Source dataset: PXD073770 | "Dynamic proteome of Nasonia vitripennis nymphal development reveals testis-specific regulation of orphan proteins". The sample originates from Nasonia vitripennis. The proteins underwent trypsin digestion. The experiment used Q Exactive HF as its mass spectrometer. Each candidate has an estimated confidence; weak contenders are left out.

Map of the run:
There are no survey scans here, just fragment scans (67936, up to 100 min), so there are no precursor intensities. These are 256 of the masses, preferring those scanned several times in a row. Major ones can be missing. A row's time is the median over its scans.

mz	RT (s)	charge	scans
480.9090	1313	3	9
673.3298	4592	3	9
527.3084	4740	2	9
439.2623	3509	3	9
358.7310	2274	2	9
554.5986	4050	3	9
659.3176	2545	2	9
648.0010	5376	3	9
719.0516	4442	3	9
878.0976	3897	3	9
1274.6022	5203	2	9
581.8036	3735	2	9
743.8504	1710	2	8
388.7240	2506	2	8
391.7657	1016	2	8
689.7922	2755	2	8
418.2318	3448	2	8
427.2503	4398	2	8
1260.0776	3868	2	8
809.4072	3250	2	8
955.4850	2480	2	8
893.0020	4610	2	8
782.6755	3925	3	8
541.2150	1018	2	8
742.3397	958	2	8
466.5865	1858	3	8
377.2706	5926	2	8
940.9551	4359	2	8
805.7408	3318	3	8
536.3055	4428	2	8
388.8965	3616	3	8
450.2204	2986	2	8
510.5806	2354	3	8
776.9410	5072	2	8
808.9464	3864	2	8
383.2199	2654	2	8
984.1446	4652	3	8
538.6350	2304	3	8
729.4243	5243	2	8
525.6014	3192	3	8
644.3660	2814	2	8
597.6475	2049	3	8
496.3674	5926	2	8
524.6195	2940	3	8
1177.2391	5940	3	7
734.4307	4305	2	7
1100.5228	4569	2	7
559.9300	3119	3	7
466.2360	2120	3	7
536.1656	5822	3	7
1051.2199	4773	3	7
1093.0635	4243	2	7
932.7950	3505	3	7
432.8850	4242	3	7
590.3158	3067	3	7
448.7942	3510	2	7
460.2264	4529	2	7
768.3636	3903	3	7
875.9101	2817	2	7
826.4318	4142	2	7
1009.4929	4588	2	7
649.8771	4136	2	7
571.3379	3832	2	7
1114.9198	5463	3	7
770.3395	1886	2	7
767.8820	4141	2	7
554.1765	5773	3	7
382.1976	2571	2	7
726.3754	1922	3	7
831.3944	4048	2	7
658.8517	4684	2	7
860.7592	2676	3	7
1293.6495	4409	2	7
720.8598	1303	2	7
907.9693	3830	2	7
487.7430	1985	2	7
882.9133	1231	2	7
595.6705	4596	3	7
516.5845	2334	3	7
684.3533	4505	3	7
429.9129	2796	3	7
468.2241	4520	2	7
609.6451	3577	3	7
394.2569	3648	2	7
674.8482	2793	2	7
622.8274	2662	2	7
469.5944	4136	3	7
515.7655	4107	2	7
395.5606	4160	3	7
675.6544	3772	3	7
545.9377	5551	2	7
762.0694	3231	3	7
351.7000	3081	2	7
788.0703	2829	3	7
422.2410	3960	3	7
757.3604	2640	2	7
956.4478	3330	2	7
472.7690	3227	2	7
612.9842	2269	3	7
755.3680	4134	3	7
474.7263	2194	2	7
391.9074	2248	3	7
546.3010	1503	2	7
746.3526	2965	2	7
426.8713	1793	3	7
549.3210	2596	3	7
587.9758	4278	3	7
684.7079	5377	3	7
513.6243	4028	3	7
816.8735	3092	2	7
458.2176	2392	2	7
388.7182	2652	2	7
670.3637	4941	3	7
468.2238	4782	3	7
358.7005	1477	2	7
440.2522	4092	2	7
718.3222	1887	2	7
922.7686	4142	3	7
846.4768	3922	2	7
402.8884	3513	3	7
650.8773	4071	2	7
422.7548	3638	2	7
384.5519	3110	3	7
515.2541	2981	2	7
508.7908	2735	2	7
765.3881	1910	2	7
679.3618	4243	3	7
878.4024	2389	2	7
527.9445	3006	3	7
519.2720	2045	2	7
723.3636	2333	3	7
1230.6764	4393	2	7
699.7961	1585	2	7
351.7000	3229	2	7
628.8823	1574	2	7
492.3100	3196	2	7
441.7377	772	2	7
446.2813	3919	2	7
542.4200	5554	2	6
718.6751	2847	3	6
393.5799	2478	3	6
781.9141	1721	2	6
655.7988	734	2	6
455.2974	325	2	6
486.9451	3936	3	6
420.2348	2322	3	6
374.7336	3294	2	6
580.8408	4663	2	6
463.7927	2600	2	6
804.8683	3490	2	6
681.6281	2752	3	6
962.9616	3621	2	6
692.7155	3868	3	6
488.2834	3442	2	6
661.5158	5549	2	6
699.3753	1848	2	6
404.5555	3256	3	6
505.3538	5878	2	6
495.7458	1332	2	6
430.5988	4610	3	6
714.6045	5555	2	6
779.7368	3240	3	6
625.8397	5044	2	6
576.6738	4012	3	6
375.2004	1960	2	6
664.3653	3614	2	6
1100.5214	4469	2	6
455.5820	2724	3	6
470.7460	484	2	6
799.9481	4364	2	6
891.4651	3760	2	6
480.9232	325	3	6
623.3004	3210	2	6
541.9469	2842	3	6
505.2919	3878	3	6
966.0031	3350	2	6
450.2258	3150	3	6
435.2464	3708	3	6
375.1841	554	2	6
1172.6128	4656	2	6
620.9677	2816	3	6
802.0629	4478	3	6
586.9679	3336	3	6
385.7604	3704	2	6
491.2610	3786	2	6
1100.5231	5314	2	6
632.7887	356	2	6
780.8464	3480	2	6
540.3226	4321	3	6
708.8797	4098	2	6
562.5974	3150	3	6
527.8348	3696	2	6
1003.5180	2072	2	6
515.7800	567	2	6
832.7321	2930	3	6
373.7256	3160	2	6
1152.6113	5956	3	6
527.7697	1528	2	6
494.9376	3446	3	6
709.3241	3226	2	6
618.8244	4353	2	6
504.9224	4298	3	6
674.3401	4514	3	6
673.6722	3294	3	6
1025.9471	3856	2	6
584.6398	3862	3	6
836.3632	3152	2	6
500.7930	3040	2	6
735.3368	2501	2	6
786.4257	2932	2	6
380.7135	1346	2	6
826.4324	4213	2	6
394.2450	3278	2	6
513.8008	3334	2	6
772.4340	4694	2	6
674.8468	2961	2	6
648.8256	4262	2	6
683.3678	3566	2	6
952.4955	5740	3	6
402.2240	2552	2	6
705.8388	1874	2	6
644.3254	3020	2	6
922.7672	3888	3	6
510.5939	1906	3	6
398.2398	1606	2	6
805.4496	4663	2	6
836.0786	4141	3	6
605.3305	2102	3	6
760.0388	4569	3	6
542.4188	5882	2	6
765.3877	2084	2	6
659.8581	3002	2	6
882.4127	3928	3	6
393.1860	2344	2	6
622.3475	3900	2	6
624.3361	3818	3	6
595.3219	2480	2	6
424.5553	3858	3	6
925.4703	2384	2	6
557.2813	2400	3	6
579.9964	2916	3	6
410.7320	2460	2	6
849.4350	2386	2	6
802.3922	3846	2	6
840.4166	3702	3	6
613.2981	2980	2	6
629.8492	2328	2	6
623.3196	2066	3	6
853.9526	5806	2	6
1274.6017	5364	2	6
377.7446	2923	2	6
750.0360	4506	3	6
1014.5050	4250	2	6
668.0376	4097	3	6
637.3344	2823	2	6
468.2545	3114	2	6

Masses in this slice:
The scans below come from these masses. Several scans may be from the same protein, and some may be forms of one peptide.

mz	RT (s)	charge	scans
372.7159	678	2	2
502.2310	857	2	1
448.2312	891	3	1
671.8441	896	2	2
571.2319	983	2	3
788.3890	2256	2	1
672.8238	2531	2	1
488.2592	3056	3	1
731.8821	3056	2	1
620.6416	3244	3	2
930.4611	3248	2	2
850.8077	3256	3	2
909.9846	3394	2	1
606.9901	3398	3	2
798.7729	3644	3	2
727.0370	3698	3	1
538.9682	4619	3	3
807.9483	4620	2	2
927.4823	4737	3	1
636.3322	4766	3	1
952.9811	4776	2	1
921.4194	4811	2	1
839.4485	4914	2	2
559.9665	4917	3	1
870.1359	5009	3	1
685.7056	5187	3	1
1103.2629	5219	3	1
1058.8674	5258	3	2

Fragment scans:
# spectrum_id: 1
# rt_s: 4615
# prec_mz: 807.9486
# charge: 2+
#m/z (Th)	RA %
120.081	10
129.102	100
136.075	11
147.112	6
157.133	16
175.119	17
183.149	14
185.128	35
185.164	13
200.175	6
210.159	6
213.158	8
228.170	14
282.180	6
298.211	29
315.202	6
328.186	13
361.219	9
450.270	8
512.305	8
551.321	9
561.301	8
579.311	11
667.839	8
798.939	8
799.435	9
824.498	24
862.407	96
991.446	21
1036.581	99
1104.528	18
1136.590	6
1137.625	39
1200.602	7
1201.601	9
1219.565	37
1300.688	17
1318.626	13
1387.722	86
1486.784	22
Call: KVSYTPDYIFLLR
Confidence in the match: confident, 99%
From: Clathrin heavy chain (100114717, A0A7M7LK07)
Fragment matches: y8 at 1036.58; y11 at 1387.72; y9 at 1137.63; y6 at 824.50; y12 at 1486.78; y10 at 1300.69; y1 at 175.12; b2 at 228.17; b5 at 579.31; imm(Y) at 136.08; imm(F) at 120.08; p-NH3^2 at 799.44; a5 at 551.32; p-H2O^2 at 798.94; b5-H2O at 561.30; b3 at 315.20; b2-H2O at 210.16; a2 at 200.18
Likely interfering peptide: AILVDLEPGTMDSVR [z=2] - b2 at 185.13; b3 at 298.21; y3 at 361.22; b5 at 512.31; y8 at 862.41; y9 at 991.45; y10 at 1104.53; y11 at 1219.57; y12 at 1318.63

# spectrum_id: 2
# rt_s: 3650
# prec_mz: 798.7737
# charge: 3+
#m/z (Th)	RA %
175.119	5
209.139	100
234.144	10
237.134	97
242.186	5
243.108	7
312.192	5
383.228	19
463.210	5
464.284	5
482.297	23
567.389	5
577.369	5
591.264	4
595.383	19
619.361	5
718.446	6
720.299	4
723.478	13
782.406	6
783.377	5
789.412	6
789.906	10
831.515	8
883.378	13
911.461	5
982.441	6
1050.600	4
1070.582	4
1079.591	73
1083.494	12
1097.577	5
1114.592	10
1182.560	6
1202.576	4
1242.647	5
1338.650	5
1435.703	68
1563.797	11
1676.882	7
Call: HVPTLAVLKPGVVTVYEQGGDSK
Confidence in the match: confident, 99%
From: ATP synthase F(1) complex subunit delta, mitochondrial (100113953, A0A7M6UVF9)
Fragment matches: a2 at 209.14; b2 at 237.13; y21^2 at 1079.59; y14 at 1435.70; int(PTLAV) at 482.30; int(PTLA) at 383.23; int(PTLAVL) at 595.38; y8 at 883.38; y10 at 1083.49; y15 at 1563.80; y2 at 234.14; int(QGG) at 243.11; y16 at 1676.88; y11 at 1182.56; y15^2 at 782.41; y9 at 982.44; int(LK) at 242.19; y13 at 1338.65; y5 at 463.21; b6 at 619.36; int(PTL) at 312.19; y21-H2O^2 at 1070.58

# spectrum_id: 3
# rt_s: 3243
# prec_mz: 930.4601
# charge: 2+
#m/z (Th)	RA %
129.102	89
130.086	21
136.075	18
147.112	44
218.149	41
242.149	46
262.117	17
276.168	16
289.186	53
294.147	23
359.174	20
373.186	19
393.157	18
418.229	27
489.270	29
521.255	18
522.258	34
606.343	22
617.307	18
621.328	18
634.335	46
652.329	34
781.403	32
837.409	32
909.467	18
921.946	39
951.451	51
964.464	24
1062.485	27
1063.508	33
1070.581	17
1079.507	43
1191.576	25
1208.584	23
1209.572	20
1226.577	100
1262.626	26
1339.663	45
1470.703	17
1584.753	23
Call: KFNMLFQNGQYAEAAK
Confidence in the match: confident, 99%
From: Clathrin heavy chain (100114717, A0A7M7LK07)
Fragment matches: y11 at 1226.58; y1-H2O at 129.10; y3 at 289.19; y9 at 951.45; b5 at 634.34; y12 at 1339.66; y1 at 147.11; y10 at 1079.51; y2 at 218.15; p-NH3^2 at 921.95; y6 at 652.33; b9-NH3 at 1063.51; y8 at 837.41; b6 at 781.40; y5 at 489.27; y10-NH3 at 1062.49; y4 at 418.23; y14 at 1584.75; b10 at 1208.58; a5 at 606.34; y1-NH3 at 130.09; int(NML) at 359.17; b3-NH3 at 373.19; b5-NH3 at 617.31; imm(Y) at 136.08; b7 at 909.47; b4 at 521.26; int(FNM) at 393.16; int(FN) at 262.12; y13 at 1470.70; b2 at 276.17

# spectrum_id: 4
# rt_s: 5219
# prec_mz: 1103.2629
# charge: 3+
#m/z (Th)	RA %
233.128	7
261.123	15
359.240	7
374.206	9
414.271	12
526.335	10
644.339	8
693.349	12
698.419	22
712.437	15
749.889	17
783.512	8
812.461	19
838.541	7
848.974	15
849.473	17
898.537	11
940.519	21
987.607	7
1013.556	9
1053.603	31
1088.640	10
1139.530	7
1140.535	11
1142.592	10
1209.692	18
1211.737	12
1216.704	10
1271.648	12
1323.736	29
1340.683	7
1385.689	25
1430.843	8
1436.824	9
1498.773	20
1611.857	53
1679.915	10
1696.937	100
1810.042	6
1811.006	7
Call: KGQVLSVSVDEENIIPYINGVLQNPELALR
Confidence in the match: confident, 99%
From: Clathrin heavy chain (100114717, A0A7M7LK07)
Fragment matches: y15 at 1696.94; b15 at 1611.86; y9 at 1053.60; y12 at 1323.74; b13 at 1385.69; y6 at 698.42; y8 at 940.52; b14 at 1498.77; y7 at 812.46; y11 at 1209.69; b14^2 at 749.89; y15^2 isotope at 849.47; y15^2 at 848.97; b7 at 712.44; int(PY) at 261.12; b12 at 1271.65; b13^2 at 693.35; b9 at 898.54; y15-NH3 at 1679.92; b5 at 526.34; b10 at 1013.56; y13 at 1436.82; int(IPY) at 374.21; int(PYINGV) at 644.34; int(PY-CO) at 233.13; y3 at 359.24

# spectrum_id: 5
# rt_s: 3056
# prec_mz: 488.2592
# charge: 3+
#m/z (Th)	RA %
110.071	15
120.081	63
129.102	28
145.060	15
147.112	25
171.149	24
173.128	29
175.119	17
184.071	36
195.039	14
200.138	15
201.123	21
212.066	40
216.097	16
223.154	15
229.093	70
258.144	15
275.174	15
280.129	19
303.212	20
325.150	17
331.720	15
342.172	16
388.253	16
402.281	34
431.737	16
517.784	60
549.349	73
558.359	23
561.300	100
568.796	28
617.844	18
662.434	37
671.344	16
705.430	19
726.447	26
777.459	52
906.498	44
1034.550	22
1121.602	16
Call: NNLSGAEDLFVRK
Confidence in the match: confident, 99%
From: Clathrin heavy chain (100114717, A0A7M7LK07)
Fragment matches: y10^2 at 561.30; y4 at 549.35; b2 at 229.09; imm(F) at 120.08; y9^2 at 517.78; y6 at 777.46; y7 at 906.50; b2-NH3 at 212.07; y5 at 662.43; y3 at 402.28; int(LS-CO) at 173.13; y1-H2O at 129.10; y1 at 147.11; y9 at 1034.55; int(LS) at 201.12; y2 at 303.21; y11^2 at 617.84; b3-NH3 at 325.15; y10 at 1121.60; b3 at 342.17; int(SGA) at 216.10; y5^2 at 331.72; y4^2 at 275.17; int(LSG) at 258.14; int(SG) at 145.06

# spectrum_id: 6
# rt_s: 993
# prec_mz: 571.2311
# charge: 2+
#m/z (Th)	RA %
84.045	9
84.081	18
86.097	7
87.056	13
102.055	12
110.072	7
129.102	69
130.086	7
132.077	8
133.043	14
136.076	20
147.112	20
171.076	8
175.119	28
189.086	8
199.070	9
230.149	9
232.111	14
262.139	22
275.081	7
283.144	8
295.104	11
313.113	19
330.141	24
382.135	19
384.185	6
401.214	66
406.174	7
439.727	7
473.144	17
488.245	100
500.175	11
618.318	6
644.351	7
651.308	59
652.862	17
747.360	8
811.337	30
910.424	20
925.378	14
Call: ESNC[Carbamidomethyl]YSPER
Confidence in the match: confident, 99%
From: Clathrin heavy chain (100114717, A0A7M7LK07)
Fragment matches: y4 at 488.25; y3 at 401.21; y5 at 651.31; y6 at 811.34; y1 at 175.12; imm(Y) at 136.08; b3-H2O at 313.11; b4-H2O at 473.14; y7 at 925.38; imm(C(cam)) at 133.04; imm(N) at 87.06; a1 at 102.06; b2-H2O at 199.07; imm(E-H2O) at 84.05; a2 at 189.09; int(NC[Carbamidomethyl]) at 275.08; y6^2 at 406.17; y3-NH3 at 384.19

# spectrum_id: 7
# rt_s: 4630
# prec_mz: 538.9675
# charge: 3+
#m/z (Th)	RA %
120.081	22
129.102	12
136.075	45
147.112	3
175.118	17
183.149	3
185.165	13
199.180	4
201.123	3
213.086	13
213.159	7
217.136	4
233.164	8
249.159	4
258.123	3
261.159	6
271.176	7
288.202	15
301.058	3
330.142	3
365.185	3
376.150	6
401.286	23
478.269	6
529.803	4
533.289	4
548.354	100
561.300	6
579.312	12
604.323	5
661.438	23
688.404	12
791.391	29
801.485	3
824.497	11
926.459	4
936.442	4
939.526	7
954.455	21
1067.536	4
The same neutral mass as scan 1, in a different charge state and at about the same time. The peaks in common include that scan's b5, y1 and y6.
Call: KVSYTPDYIFLLR
Confidence in the match: confident, 99%
From: Clathrin heavy chain (100114717, A0A7M7LK07)
Fragment matches: y4 at 548.35; imm(Y) at 136.08; b7 at 791.39; y3 at 401.29; y5 at 661.44; imm(F) at 120.08; b8 at 954.46; y1 at 175.12; y2 at 288.20; int(PD) at 213.09; b5 at 579.31; y6 at 824.50; int(IF-CO) at 233.16; y2-NH3 at 271.18; y7 at 939.53; b5-H2O at 561.30; b4 at 478.27; int(PDY) at 376.15; int(IF) at 261.16; b9 at 1067.54; b8-H2O at 936.44; a8 at 926.46; p-NH3^3 at 533.29

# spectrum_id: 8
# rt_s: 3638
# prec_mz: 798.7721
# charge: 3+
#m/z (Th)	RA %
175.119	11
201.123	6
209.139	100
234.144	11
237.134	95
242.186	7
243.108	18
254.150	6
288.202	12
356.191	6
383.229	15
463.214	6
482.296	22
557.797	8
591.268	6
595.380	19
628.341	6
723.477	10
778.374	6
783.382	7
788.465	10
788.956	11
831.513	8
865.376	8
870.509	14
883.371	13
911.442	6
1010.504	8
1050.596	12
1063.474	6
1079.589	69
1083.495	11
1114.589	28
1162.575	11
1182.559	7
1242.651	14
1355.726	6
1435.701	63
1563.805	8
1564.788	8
Same precursor as scan 2 and at about the same time. The peaks in common include that scan's y2, y5, y8, y10, y11, y14, y15 and y21^2.
Call: HVPTLAVLKPGVVTVYEQGGDSK
Confidence in the match: fairly confident, 90%
From: ATP synthase F(1) complex subunit delta, mitochondrial (100113953, A0A7M6UVF9)
Fragment matches: a2 at 209.14; b2 at 237.13; y21^2 at 1079.59; y14 at 1435.70; int(PTLAV) at 482.30; int(PTLAVL) at 595.38; int(QGG) at 243.11; int(PTLA) at 383.23; y8 at 883.37; y10 at 1083.50; y2 at 234.14; b8 at 831.51; y15 at 1563.81; y8-H2O at 865.38; int(LK) at 242.19; y11 at 1182.56; y6 at 591.27; int(VT) at 201.12; int(PGV) at 254.15; y5 at 463.21

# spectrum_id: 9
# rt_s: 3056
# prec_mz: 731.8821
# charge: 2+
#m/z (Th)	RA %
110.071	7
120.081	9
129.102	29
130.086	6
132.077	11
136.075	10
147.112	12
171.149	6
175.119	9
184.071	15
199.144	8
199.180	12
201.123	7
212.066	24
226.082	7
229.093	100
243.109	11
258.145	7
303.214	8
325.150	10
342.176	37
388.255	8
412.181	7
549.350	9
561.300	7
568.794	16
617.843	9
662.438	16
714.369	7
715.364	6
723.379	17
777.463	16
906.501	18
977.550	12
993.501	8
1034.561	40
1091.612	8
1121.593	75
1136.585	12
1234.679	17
Same neutral mass as scan 5, in a different charge state and at about the same time. Shared peaks include that scan's y4, y5, y6, y7, y9, y10, y10^2 and y11^2.
Call: NNLSGAEDLFVRK
Confidence in the match: fairly confident, 90%
From: Clathrin heavy chain (100114717, A0A7M7LK07)
Fragment matches: b2 at 229.09; y10 at 1121.59; y9 at 1034.56; b3 at 342.18; y1-H2O at 129.10; b2-NH3 at 212.07; y7 at 906.50; y11 at 1234.68; y6 at 777.46; y5 at 662.44; y1 at 147.11; b3-NH3 at 325.15; imm(F) at 120.08; y4 at 549.35; y11^2 at 617.84; y2 at 303.21; int(LSG) at 258.15; y10^2 at 561.30; int(LS) at 201.12; b4-NH3 at 412.18; y1-NH3 at 130.09

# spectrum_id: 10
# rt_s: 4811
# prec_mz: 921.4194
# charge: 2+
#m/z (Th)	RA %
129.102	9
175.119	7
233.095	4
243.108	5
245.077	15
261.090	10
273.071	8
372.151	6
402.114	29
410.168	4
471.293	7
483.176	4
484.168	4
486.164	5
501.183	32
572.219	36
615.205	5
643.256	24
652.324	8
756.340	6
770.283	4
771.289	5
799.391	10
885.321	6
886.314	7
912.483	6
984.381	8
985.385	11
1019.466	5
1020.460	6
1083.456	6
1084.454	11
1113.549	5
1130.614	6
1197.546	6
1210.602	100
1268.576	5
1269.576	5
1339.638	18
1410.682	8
Call: MEGNAEPSNLFC[Carbamidomethyl]FAVR
Confidence in the match: confident, 99%
From: Clathrin heavy chain (100114717, A0A7M7LK07)
Fragment matches: y10 at 1210.60; y11 at 1339.64; y6 at 799.39; b2 at 261.09; y12 at 1410.68; y5 at 652.32; y1 at 175.12; y7 at 912.48; int(EGNA) at 372.15; int(GNA) at 243.11; b5-NH3 at 486.16; y9 at 1113.55; b6-NH3 at 615.21; a2 at 233.10

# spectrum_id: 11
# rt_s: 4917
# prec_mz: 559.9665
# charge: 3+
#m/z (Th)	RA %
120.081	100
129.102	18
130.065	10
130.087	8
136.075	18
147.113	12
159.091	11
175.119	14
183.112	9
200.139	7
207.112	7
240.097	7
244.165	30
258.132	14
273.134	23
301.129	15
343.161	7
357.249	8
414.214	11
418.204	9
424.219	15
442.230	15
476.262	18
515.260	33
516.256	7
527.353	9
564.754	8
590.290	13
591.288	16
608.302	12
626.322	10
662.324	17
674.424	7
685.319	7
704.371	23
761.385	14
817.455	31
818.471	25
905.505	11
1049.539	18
Call: QVDVPSFSGSFGILPK
Confidence in the match: confident, 99%
From: ATP synthase F(1) complex subunit delta, mitochondrial (100113953, A0A7M6UVF9)
Fragment matches: imm(F) at 120.08; y2 at 244.17; y8 at 818.47; y1-H2O at 129.10; b4-H2O at 424.22; b4 at 442.23; y1 at 147.11; b6-H2O at 608.30; y9 at 905.51; b6 at 626.32; y5 at 527.35; y3 at 357.25; y1-NH3 at 130.09; b3 at 343.16; a2 at 200.14; y6 at 674.42

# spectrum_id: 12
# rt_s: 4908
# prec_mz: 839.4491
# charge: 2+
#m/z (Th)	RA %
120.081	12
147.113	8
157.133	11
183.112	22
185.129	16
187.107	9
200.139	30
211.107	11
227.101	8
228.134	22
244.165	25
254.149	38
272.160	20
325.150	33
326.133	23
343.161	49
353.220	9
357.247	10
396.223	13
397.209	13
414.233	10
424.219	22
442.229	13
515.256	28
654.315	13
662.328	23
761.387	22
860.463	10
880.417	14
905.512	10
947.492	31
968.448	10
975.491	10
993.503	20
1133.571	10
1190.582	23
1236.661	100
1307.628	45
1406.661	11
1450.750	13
The same neutral mass as scan 11, at another charge and at about the same time. Shared peaks include that scan's b3, b4, y1, y2, y3 and y9.
Call: QVDVPSFSGSFGILPK
Confidence in the match: fairly confident, 90%
From: ATP synthase F(1) complex subunit delta, mitochondrial (100113953, A0A7M6UVF9)
Fragment matches: y12 at 1236.66; b3 at 343.16; b3-H2O at 325.15; a2 at 200.14; y2 at 244.17; b3-NH3 at 326.13; b2 at 228.13; b4-H2O at 424.22; b4 at 442.23; y14 at 1450.75; imm(F) at 120.08; b2-NH3 at 211.11; y3 at 357.25; y9 at 905.51; a4 at 414.23; y1 at 147.11

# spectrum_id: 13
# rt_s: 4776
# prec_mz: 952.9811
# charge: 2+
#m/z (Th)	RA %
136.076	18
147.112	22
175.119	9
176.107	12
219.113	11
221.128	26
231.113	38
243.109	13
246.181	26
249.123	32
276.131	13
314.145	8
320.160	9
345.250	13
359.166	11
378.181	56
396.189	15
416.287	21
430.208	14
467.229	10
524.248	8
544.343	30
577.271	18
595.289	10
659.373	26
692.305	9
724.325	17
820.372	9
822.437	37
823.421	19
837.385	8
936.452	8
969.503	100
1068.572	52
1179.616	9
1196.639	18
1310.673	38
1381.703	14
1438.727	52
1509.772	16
Call: FTFAGANQVFYDQAVVK
Confidence in the match: confident, 99%
From: ATP synthase F(1) complex subunit delta, mitochondrial (100113953, A0A7M6UVF9)
Fragment matches: y8 at 969.50; b3-H2O at 378.18; y9 at 1068.57; y13 at 1438.73; y11 at 1310.67; b2-H2O at 231.11; y7 at 822.44; b2 at 249.12; y5 at 544.34; y2 at 246.18; y6 at 659.37; a2 at 221.13; y1 at 147.11; y4 at 416.29; b6-H2O at 577.27; imm(Y) at 136.08; y10 at 1196.64; y14 at 1509.77; b3 at 396.19; y12 at 1381.70; int(NQ) at 243.11; y3 at 345.25; int(FA) at 219.11; b4 at 467.23; b6 at 595.29; int(TFA) at 320.16; y10-NH3 at 1179.62; b7-NH3 at 692.31; b8-NH3 at 820.37; b9 at 936.45; b5 at 524.25; int(ANQ) at 314.15; b8 at 837.39

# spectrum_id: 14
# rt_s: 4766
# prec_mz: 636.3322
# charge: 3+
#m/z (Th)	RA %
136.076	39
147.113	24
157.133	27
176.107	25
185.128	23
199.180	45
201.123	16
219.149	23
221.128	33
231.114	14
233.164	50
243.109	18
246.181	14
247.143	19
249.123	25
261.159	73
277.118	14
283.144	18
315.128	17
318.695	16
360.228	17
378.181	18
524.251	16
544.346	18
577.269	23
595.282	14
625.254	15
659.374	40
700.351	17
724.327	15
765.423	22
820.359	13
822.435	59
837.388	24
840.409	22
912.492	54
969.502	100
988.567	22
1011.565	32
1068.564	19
Call: FTFAGANQVFYDQAVVK as its M+2 isotope
Confidence in the match: fairly confident, 90%
From: ATP synthase F(1) complex subunit delta, mitochondrial (100113953, A0A7M6UVF9)
Fragment matches: y8 at 969.50; y7 at 822.44; y6 at 659.37; imm(Y) at 136.08; a2 at 221.13; b2 at 249.12; b8 at 837.39; y1 at 147.11; int(VF-CO) at 219.15; y9 at 1068.56; int(VF) at 247.14; b3-H2O at 378.18; y5 at 544.35; int(NQ) at 243.11; int(DQA) at 315.13; b5 at 524.25; b2-H2O at 231.11; y2 at 246.18; b6 at 595.28; b8-NH3 at 820.36

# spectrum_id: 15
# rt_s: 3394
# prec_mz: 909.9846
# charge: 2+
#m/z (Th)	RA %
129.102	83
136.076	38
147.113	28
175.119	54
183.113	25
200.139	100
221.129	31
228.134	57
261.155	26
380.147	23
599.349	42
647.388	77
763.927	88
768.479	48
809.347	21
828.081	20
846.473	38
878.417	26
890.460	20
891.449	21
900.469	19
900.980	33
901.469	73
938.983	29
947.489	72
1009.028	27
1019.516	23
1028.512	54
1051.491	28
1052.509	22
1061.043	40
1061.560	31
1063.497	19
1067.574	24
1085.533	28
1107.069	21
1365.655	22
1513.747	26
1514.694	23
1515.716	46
Call: YESLELC[Carbamidomethyl]RPVLVQGR
Confidence in the match: fairly confident, 90%
From: Clathrin heavy chain (100114717, A0A7M7LK07)
Fragment matches: y13^2 at 763.93; p-NH3^2 at 901.47; y1 at 175.12; y7 at 768.48; y10^2 at 599.35; imm(Y) at 136.08; p-H2O^2 at 900.98; b8 at 1051.49; y9-NH3 at 1067.57; b3 at 380.15

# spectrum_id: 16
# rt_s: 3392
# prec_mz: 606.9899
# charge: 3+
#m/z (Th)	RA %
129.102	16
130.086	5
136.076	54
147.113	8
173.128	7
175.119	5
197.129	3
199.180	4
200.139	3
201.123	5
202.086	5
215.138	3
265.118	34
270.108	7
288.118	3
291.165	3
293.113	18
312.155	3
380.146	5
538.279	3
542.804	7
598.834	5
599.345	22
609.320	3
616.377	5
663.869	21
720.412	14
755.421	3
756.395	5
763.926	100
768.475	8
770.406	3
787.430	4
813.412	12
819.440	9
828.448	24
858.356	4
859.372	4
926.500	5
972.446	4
The same neutral mass as scan 15, in a different charge state and at about the same time. The peaks in common include that scan's b3, y1, y7, y10^2 and y13^2.
Call: YESLELC[Carbamidomethyl]RPVLVQGR
Confidence in the match: confident, 99%
From: Clathrin heavy chain (100114717, A0A7M7LK07)
Fragment matches: y13^2 at 763.93; imm(Y) at 136.08; a2 at 265.12; y14^2 at 828.45; y10^2 at 599.35; y11^2 at 663.87; b2 at 293.11; y12^2 at 720.41; y14-H2O^2 at 819.44; y7 at 768.48; y9^2 at 542.80; int(SL-CO) at 173.13; y1 at 175.12; int(SL) at 201.12; b3 at 380.15; int(PV) at 197.13

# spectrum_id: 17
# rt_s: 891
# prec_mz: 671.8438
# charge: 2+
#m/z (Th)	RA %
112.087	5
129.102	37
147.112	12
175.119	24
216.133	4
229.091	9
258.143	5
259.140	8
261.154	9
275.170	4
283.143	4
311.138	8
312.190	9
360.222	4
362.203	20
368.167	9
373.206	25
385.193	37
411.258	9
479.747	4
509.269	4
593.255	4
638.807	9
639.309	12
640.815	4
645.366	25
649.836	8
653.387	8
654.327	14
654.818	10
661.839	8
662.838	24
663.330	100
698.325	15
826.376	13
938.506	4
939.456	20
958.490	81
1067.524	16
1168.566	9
Call: NNRPSEGALQTR
Confidence in the match: confident, 99%
From: Clathrin heavy chain (100114717, A0A7M7LK07)
Fragment matches: p-NH3^2 at 663.33; y9 at 958.49; b3 at 385.19; y6 at 645.37; y1 at 175.12; p-H2O^2 at 662.84; b9 at 939.46; b10 at 1067.52; b6 at 698.33; b8 at 826.38; b11 at 1168.57; b2 at 229.09; b3-NH3 at 368.17; y2-NH3 at 259.14; imm(R-NH3) at 112.09; y9^2 at 479.75

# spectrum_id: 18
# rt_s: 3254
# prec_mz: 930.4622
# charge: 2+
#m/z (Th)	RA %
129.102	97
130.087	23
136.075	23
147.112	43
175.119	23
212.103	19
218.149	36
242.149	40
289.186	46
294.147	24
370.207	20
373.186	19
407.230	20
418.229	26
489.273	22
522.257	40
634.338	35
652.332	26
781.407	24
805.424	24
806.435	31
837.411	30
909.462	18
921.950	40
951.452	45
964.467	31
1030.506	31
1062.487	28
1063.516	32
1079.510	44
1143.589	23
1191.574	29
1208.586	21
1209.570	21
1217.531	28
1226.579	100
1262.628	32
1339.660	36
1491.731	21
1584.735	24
Same precursor as scan 3 and at about the same time. The peaks in common include that scan's y4, y6, y8, y9, y10, y11, y12 and y14.
Call: KFNMLFQNGQYAEAAK
Confidence in the match: confident, 99%
From: Clathrin heavy chain (100114717, A0A7M7LK07)
Fragment matches: y11 at 1226.58; y1-H2O at 129.10; y3 at 289.19; y9 at 951.45; y10 at 1079.51; y1 at 147.11; p-NH3^2 at 921.95; y12 at 1339.66; y2 at 218.15; b5 at 634.34; y8 at 837.41; y10-NH3 at 1062.49; y6 at 652.33; y4 at 418.23; b6 at 781.41; y14 at 1584.74; y1-NH3 at 130.09; imm(Y) at 136.08; b10 at 1208.59; b3-NH3 at 373.19; b7 at 909.46

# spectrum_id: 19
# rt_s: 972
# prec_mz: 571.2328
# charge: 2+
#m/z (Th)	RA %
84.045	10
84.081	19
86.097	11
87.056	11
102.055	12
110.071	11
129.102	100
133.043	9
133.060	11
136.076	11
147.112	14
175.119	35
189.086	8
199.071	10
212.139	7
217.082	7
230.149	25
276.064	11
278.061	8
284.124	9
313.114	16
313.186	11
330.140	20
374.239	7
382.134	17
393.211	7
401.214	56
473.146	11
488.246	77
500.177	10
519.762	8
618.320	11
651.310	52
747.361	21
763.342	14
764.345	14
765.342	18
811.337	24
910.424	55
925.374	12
Same precursor as scan 6 and at about the same time. Shared peaks include that scan's y1, y3, y4, y5, y6 and y7.
Call: ESNC[Carbamidomethyl]YSPER
Confidence in the match: confident, 99%
From: Clathrin heavy chain (100114717, A0A7M7LK07)
Fragment matches: y4 at 488.25; y3 at 401.21; y5 at 651.31; y1 at 175.12; y6 at 811.34; b3-H2O at 313.11; y7 at 925.37; a1 at 102.06; imm(N) at 87.06; imm(Y) at 136.08; b4-H2O at 473.15; imm(E-H2O) at 84.05; b2-H2O at 199.07; imm(C(cam)) at 133.04; a2 at 189.09; b2 at 217.08

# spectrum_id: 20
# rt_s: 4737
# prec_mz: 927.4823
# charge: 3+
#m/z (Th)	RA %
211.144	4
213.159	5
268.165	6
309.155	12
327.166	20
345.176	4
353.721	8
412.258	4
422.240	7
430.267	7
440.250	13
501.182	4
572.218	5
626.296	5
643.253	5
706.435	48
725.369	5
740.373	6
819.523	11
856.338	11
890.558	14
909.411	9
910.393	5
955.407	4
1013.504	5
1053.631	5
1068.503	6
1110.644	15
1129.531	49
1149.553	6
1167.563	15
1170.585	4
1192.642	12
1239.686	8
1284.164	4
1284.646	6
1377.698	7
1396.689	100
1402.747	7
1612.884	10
Call: no confident match

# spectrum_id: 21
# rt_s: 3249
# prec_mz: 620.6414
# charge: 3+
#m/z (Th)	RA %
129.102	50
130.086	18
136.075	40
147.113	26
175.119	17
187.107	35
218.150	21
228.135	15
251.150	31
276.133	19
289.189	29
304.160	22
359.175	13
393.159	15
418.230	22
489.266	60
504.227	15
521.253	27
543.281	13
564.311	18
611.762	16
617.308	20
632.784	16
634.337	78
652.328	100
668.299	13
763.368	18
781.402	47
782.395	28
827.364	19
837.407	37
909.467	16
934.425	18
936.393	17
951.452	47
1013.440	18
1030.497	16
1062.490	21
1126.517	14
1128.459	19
Same neutral mass as scan 3, in a different charge state and at about the same time. The peaks in common include scan 3's y1, y2, y3, y4, y5, y6, y8 and y9.
Call: KFNMLFQNGQYAEAAK
Confidence in the match: confident, 99%
From: Clathrin heavy chain (100114717, A0A7M7LK07)
Fragment matches: y6 at 652.33; b5 at 634.34; y5 at 489.27; y1-H2O at 129.10; b6 at 781.40; y9 at 951.45; imm(Y) at 136.08; y8 at 837.41; y3 at 289.19; b4 at 521.25; y1 at 147.11; y4 at 418.23; y10-NH3 at 1062.49; y2 at 218.15; b5-NH3 at 617.31; int(FQ) at 276.13; y1-NH3 at 130.09; y7-NH3 at 763.37; y9-NH3 at 934.43; b7 at 909.47; int(FNM) at 393.16; b4-NH3 at 504.23; int(NML) at 359.18

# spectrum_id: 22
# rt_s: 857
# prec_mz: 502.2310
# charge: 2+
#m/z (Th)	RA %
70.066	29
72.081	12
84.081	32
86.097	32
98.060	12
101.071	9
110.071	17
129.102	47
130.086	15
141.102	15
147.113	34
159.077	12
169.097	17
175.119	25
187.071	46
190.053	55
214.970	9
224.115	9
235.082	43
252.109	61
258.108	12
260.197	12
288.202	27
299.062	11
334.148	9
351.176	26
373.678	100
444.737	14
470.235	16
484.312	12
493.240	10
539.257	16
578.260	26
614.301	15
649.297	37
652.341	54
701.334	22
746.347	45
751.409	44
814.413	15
Call: ADAPAGDQMK
Confidence in the match: confident, 99%
From: ATP synthase F(1) complex subunit delta, mitochondrial (100113953, A0A7M6UVF9)
Fragment matches: y7^2 at 373.68; y1-H2O at 129.10; b2 at 187.07; y7 at 746.35; y6 at 649.30; y1 at 147.11; imm(K-NH3) at 84.08; imm(P) at 70.07; y5 at 578.26; y1-NH3 at 130.09; a2 at 159.08; b3 at 258.11; imm(Q) at 101.07

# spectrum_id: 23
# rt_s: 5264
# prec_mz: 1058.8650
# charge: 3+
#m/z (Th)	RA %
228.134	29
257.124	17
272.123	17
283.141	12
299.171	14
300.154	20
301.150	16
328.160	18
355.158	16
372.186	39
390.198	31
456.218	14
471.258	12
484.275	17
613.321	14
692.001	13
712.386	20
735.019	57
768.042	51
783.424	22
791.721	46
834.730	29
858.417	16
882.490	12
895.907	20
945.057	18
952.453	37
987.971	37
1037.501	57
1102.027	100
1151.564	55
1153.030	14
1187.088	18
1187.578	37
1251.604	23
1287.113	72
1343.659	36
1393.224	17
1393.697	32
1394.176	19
Call: AQQQSSSASSDKDKAEAAIAVEVAEALVQATA
Confidence in the match: fairly confident, 90%
From: ATP synthase F(1) complex subunit delta, mitochondrial (100113953, A0A7M6UVF9)
Fragment matches: b22^2 at 1102.03; b26^2 at 1287.11; b21^2 at 1037.50; b23^2 at 1151.56; y4-H2O at 372.19; b20^2 at 987.97; b19^2 at 952.45; b27^2 at 1343.66; y4 at 390.20; int(VQ) at 228.13; b25^2 at 1251.60; b18^2 at 895.91; int(AVE) at 300.15; b3 at 328.16; b24^2 at 1187.09; int(AEA) at 272.12; int(QQ) at 257.12; b28^2 at 1393.22; int(QAT) at 301.15; int(VQA) at 299.17; b4 at 456.22; int(QAT-H2O) at 283.14; y5-H2O at 471.26

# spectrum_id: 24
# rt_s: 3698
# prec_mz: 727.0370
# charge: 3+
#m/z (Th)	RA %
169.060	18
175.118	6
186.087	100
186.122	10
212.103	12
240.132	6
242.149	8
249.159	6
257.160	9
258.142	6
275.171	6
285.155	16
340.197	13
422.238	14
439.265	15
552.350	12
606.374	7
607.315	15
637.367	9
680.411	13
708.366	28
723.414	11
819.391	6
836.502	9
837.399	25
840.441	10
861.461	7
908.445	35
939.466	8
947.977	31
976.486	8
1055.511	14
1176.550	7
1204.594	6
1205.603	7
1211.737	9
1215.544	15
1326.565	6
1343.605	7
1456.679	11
Call: ANVPNKVIQC[Carbamidomethyl]FAETGQFQK
Confidence in the match: confident, 99%
From: Clathrin heavy chain (100114717, A0A7M7LK07)
Fragment matches: b2 at 186.09; y8 at 908.45; y16^2 at 947.98; y6 at 708.37; b2-NH3 at 169.06; b3 at 285.16; y10 at 1215.54; y5 at 607.32; int(VPNK) at 439.27; y9 at 1055.51; y3 at 422.24; int(PNKVIQ) at 680.41; int(PNK) at 340.20; int(PNKVI) at 552.35; int(PN) at 212.10; y12 at 1456.68; b7 at 723.41; a3 at 257.16; b8 at 836.50; y16-NH3^2 at 939.47; int(IQ) at 242.15; y11 at 1343.61; y7-H2O at 819.39; y11-NH3 at 1326.57; y2-NH3 at 258.14; y2 at 275.17

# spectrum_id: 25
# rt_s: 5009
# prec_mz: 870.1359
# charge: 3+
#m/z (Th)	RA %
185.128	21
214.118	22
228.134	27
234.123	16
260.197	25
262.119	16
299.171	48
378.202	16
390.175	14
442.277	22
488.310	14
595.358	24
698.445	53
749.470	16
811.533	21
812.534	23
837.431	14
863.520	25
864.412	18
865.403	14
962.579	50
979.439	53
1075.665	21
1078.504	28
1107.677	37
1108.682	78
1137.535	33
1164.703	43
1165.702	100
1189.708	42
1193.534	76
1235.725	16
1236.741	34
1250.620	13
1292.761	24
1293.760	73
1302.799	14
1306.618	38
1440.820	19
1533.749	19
Call: VNPSRLPVVIGGLLDVDC[Carbamidomethyl]SEDIIK
Confidence in the match: confident, 99%
From: Clathrin heavy chain (100114717, A0A7M7LK07)
Fragment matches: y10 at 1193.53; y8 at 979.44; b9 at 962.58; b12 at 1189.71; y11 at 1306.62; y9 at 1078.50; int(IGG) at 228.13; y2 at 260.20; b8 at 863.52; b12^2 at 595.36; b2 at 214.12; b10 at 1075.67; y14 at 1533.75; y7 at 864.41; b13 at 1302.80; y4 at 488.31

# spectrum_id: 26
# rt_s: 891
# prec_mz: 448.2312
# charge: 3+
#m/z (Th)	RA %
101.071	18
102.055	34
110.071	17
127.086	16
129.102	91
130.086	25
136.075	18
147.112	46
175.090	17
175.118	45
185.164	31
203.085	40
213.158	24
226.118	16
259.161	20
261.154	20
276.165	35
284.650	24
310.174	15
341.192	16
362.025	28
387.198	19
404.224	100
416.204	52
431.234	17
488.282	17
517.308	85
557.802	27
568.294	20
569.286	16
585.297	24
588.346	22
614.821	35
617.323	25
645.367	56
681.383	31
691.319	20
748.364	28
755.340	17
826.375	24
The same neutral mass as scan 17, in a different charge state and at about the same time. Recurring here: scan 17's b8, y1 and y6.
Call: NNRPSEGALQTR
Confidence in the match: confident, 99%
From: Clathrin heavy chain (100114717, A0A7M7LK07)
Fragment matches: y3 at 404.22; y4 at 517.31; y6 at 645.37; y1 at 175.12; y11^2 at 614.82; y2 at 276.17; imm(E) at 102.06; y10^2 at 557.80; b8 at 826.38; y5 at 588.35; y4^2 at 259.16; y3-NH3 at 387.20; imm(Q) at 101.07; b7 at 755.34; int(RPS) at 341.19; b5 at 569.29

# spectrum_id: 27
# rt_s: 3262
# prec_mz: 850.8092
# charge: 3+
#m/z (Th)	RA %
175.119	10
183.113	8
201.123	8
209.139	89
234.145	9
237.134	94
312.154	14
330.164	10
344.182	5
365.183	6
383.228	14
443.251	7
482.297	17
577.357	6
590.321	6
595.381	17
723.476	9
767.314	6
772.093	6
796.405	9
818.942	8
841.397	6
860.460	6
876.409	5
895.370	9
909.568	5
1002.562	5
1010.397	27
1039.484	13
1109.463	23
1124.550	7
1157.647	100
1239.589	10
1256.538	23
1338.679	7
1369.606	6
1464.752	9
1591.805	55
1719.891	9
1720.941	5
Against scan 2, this peptide measures about 156.11 Da heavier. Shared peaks include that scan's b2. Shifted by that mass: that scan's y8 to 1039.48 (y9 here), y10 to 1239.59 (y11 here), y11 to 1338.68 (y12 here), y14 to 1591.81 (y15 here), y15 to 1719.89 (y16 here).
Call: HVPTLAVLKPGVVTVYEQGGDSKR
Confidence in the match: fairly confident, 90%
From: ATP synthase F(1) complex subunit delta, mitochondrial (100113953, A0A7M6UVF9)
Fragment matches: y22^2 at 1157.65; b2 at 237.13; a2 at 209.14; y15 at 1591.81; int(PTLAV) at 482.30; int(PTLAVL) at 595.38; int(PTLA) at 383.23; y9 at 1039.48; y11 at 1239.59; y1 at 175.12; y15^2 at 796.41; y16 at 1719.89; int(VT) at 201.12; int(VT-H2O) at 183.11; y12 at 1338.68; y22^3 at 772.09; y16^2 at 860.46; y7-H2O^2 at 365.18; y8 at 876.41

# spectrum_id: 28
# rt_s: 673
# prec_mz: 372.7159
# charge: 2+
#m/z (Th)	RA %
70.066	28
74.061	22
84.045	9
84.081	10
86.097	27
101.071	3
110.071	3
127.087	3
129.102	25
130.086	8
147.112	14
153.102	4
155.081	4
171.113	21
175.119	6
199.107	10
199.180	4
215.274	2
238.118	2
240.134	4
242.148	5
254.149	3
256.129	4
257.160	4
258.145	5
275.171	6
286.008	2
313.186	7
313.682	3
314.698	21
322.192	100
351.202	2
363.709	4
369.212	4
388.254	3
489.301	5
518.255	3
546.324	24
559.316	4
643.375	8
Call: TPGTIQK
Confidence in the match: confident, 99%
From: Clathrin heavy chain (100114717, A0A7M7LK07)
Fragment matches: y6^2 at 322.19; imm(P) at 70.07; imm(L/I) at 86.10; y1-H2O at 129.10; y5 at 546.32; a1 at 74.06; a2 at 171.11; y1 at 147.11; b2 at 199.11; imm(K-NH3) at 84.08; imm(Q-NH3) at 84.05; y1-NH3 at 130.09; y6 at 643.38; y6-H2O^2 at 313.19; y2 at 275.17; y2-NH3 at 258.15; y4 at 489.30; int(IQ) at 242.15; p-H2O^2 at 363.71; int(PGTI) at 369.21; int(PG) at 155.08; b3 at 256.13; y2-H2O at 257.16; y6-NH3^2 at 313.68; int(PG-CO) at 127.09; imm(Q) at 101.07; y3 at 388.25; b3-H2O at 238.12

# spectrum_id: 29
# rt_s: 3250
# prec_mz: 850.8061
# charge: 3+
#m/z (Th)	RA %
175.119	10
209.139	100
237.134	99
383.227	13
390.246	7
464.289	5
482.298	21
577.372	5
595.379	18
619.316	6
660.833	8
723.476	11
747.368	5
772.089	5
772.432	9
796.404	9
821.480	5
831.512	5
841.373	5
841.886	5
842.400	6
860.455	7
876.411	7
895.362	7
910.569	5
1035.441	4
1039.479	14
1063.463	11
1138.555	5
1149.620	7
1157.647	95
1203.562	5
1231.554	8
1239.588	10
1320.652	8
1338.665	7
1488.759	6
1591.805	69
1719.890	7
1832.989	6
The same precursor as scan 27 and at about the same time. Recurring here: scan 27's y9, y11, y12, y15, y15^2, y16, y16^2 and y22^2.
Call: HVPTLAVLKPGVVTVYEQGGDSKR
Confidence in the match: confident, 99%
From: ATP synthase F(1) complex subunit delta, mitochondrial (100113953, A0A7M6UVF9)
Fragment matches: a2 at 209.14; b2 at 237.13; y22^2 at 1157.65; y15 at 1591.81; int(PTLAV) at 482.30; int(PTLAVL) at 595.38; y9 at 1039.48; int(PTLA) at 383.23; y1 at 175.12; y11 at 1239.59; y15^2 at 796.40; y12-H2O^2 at 660.83; y12-H2O at 1320.65; y16^2 at 860.46; y3 at 390.25; y8 at 876.41; y12 at 1338.67; y16 at 1719.89; y6 at 619.32; y17 at 1832.99; y10 at 1138.56; y7 at 747.37; b8 at 831.51

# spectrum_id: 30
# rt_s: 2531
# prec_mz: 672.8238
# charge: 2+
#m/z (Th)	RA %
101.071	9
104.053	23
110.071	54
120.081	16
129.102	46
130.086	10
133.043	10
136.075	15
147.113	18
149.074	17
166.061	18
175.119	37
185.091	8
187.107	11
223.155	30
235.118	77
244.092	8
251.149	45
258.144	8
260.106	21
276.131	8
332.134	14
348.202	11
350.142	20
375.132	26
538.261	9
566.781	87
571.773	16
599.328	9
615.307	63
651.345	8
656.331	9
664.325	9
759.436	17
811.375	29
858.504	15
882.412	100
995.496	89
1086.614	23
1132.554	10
Call: DPHLAC[Carbamidomethyl]IAYER
Confidence in the match: confident, 99%
From: Clathrin heavy chain (100114717, A0A7M7LK07)
Fragment matches: y7 at 882.41; y8 at 995.50; y9^2 at 566.78; int(PH) at 235.12; y10^2 at 615.31; imm(H) at 110.07; int(HL) at 251.15; y1 at 175.12; int(HL-CO) at 223.16; y6 at 811.38; b3 at 350.14; imm(Y) at 136.08; b3-H2O at 332.13; int(PHL) at 348.20; imm(C(cam)) at 133.04; y9 at 1132.55; y4 at 538.26; y5 at 651.35; a2 at 185.09
Likely interfering peptide: MQDLVDKLQQK [z=2] - y1 at 147.11; b2 at 260.11; b3 at 375.13; y6 at 759.44; y7 at 858.50; y9 at 1086.61

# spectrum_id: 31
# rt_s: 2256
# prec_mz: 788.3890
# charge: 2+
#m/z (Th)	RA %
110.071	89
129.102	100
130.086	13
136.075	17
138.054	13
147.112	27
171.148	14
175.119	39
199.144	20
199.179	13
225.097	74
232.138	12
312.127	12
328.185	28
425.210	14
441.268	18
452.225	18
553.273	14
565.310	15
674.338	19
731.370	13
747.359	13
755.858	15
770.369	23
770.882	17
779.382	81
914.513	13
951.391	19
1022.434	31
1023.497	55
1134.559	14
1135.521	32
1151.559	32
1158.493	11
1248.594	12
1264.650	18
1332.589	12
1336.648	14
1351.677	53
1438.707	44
Call: HSSLQGC[Carbamidomethyl]QIINYR
Confidence in the match: confident, 99%
From: Clathrin heavy chain (100114717, A0A7M7LK07)
Fragment matches: imm(H) at 110.07; p-H2O^2 at 779.38; b2 at 225.10; y8 at 1023.50; y11 at 1351.68; y12 at 1438.71; y1 at 175.12; y9 at 1151.56; y10 at 1264.65; y3 at 452.23; imm(Y) at 136.08; y4 at 565.31; b5 at 553.27; b4 at 425.21; b3 at 312.13

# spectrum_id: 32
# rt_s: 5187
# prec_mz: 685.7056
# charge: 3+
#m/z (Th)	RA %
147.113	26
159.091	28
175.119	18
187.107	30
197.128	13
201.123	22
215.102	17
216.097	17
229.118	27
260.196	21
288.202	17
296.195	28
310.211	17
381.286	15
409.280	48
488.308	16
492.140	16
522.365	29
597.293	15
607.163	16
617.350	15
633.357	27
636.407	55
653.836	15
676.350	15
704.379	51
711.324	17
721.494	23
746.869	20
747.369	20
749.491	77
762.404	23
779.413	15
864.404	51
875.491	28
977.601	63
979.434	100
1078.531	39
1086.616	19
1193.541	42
Against scan 25, this peptide measures about 553.29 Da lighter. Recurring here: scan 25's y2, y4, y7, y8 and y10. Shifted by that mass: scan 25's b9 to 409.28 (b4 here), b10 to 522.37 (b5 here), b12 to 636.41 (b7 here), b13 to 749.49 (b8 here).
Call: LPVVIGGLLDVDC[Carbamidomethyl]SEDIIK
Confidence in the match: confident, 99%
From: Clathrin heavy chain (100114717, A0A7M7LK07)
Fragment matches: y8 at 979.43; b8 at 749.49; b10 at 977.60; b7 at 636.41; y6 at 704.38; y7 at 864.40; b4 at 409.28; y10 at 1193.54; int(DV-CO) at 187.11; b5 at 522.37; int(PVV) at 296.20; int(LD) at 229.12; y1 at 147.11; a8 at 721.49; int(LD-CO) at 201.12; y2 at 260.20; int(DV) at 215.10; b3 at 310.21; int(DC[Carbamidomethyl]SE) at 492.14; y4 at 488.31; y5 at 617.35; a4 at 381.29; int(PV) at 197.13

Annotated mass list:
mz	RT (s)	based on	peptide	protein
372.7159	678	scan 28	TPGTIQK	Clathrin heavy chain (A0A7M7LK07)
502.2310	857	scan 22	ADAPAGDQMK	ATP synthase F(1) complex subunit delta, mitochondrial (A0A7M6UVF9)
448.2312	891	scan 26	NNRPSEGALQTR	Clathrin heavy chain (A0A7M7LK07)
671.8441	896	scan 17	NNRPSEGALQTR	Clathrin heavy chain (A0A7M7LK07)
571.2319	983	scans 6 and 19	ESNC[Carbamidomethyl]YSPER	Clathrin heavy chain (A0A7M7LK07)
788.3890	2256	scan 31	HSSLQGC[Carbamidomethyl]QIINYR	Clathrin heavy chain (A0A7M7LK07)
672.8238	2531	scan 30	DPHLAC[Carbamidomethyl]IAYER	Clathrin heavy chain (A0A7M7LK07)
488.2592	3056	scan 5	NNLSGAEDLFVRK	Clathrin heavy chain (A0A7M7LK07)
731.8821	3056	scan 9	NNLSGAEDLFVRK	Clathrin heavy chain (A0A7M7LK07)
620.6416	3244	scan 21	KFNMLFQNGQYAEAAK	Clathrin heavy chain (A0A7M7LK07)
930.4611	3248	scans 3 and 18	KFNMLFQNGQYAEAAK	Clathrin heavy chain (A0A7M7LK07)
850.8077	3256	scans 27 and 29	HVPTLAVLKPGVVTVYEQGGDSKR	ATP synthase F(1) complex subunit delta, mitochondrial (A0A7M6UVF9)
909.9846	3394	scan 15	YESLELC[Carbamidomethyl]RPVLVQGR	Clathrin heavy chain (A0A7M7LK07)
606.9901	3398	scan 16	YESLELC[Carbamidomethyl]RPVLVQGR	Clathrin heavy chain (A0A7M7LK07)
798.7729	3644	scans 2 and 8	HVPTLAVLKPGVVTVYEQGGDSK	ATP synthase F(1) complex subunit delta, mitochondrial (A0A7M6UVF9)
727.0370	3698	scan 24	ANVPNKVIQC[Carbamidomethyl]FAETGQFQK	Clathrin heavy chain (A0A7M7LK07)
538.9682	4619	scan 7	KVSYTPDYIFLLR	Clathrin heavy chain (A0A7M7LK07)
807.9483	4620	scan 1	KVSYTPDYIFLLR	Clathrin heavy chain (A0A7M7LK07)
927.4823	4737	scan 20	no label	-
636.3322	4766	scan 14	FTFAGANQVFYDQAVVK as its M+2 isotope	ATP synthase F(1) complex subunit delta, mitochondrial (A0A7M6UVF9)
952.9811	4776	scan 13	FTFAGANQVFYDQAVVK	ATP synthase F(1) complex subunit delta, mitochondrial (A0A7M6UVF9)
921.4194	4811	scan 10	MEGNAEPSNLFC[Carbamidomethyl]FAVR	Clathrin heavy chain (A0A7M7LK07)
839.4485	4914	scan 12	QVDVPSFSGSFGILPK	ATP synthase F(1) complex subunit delta, mitochondrial (A0A7M6UVF9)
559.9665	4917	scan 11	QVDVPSFSGSFGILPK	ATP synthase F(1) complex subunit delta, mitochondrial (A0A7M6UVF9)
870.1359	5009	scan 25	VNPSRLPVVIGGLLDVDC[Carbamidomethyl]SEDIIK	Clathrin heavy chain (A0A7M7LK07)
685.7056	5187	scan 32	LPVVIGGLLDVDC[Carbamidomethyl]SEDIIK	Clathrin heavy chain (A0A7M7LK07)
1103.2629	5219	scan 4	KGQVLSVSVDEENIIPYINGVLQNPELALR	Clathrin heavy chain (A0A7M7LK07)
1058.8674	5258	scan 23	AQQQSSSASSDKDKAEAAIAVEVAEALVQATA	ATP synthase F(1) complex subunit delta, mitochondrial (A0A7M6UVF9)

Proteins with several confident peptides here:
- Scans 1, 3, 4, 5, 6, 7, 9, 10, 15, 16, 17, 18, 19, 21, 24, 25, 26, 28, 30, 31 and 32: 14 peptides of Clathrin heavy chain (100114717, A0A7M7LK07). These scans cover residues 145-157, 206-221, 321-350, 355-382, 394-400, 430-444, 482-500, 507-519, 572-583, 750-758, 807-830 and 913-923 of its 1680 residues.
- Scans 2, 8, 11, 12, 13, 14, 22, 23, 27 and 29: 6 peptides of ATP synthase F(1) complex subunit delta, mitochondrial (100113953, A0A7M6UVF9). These scans cover residues 23-89 and 130-161 of its 161 residues.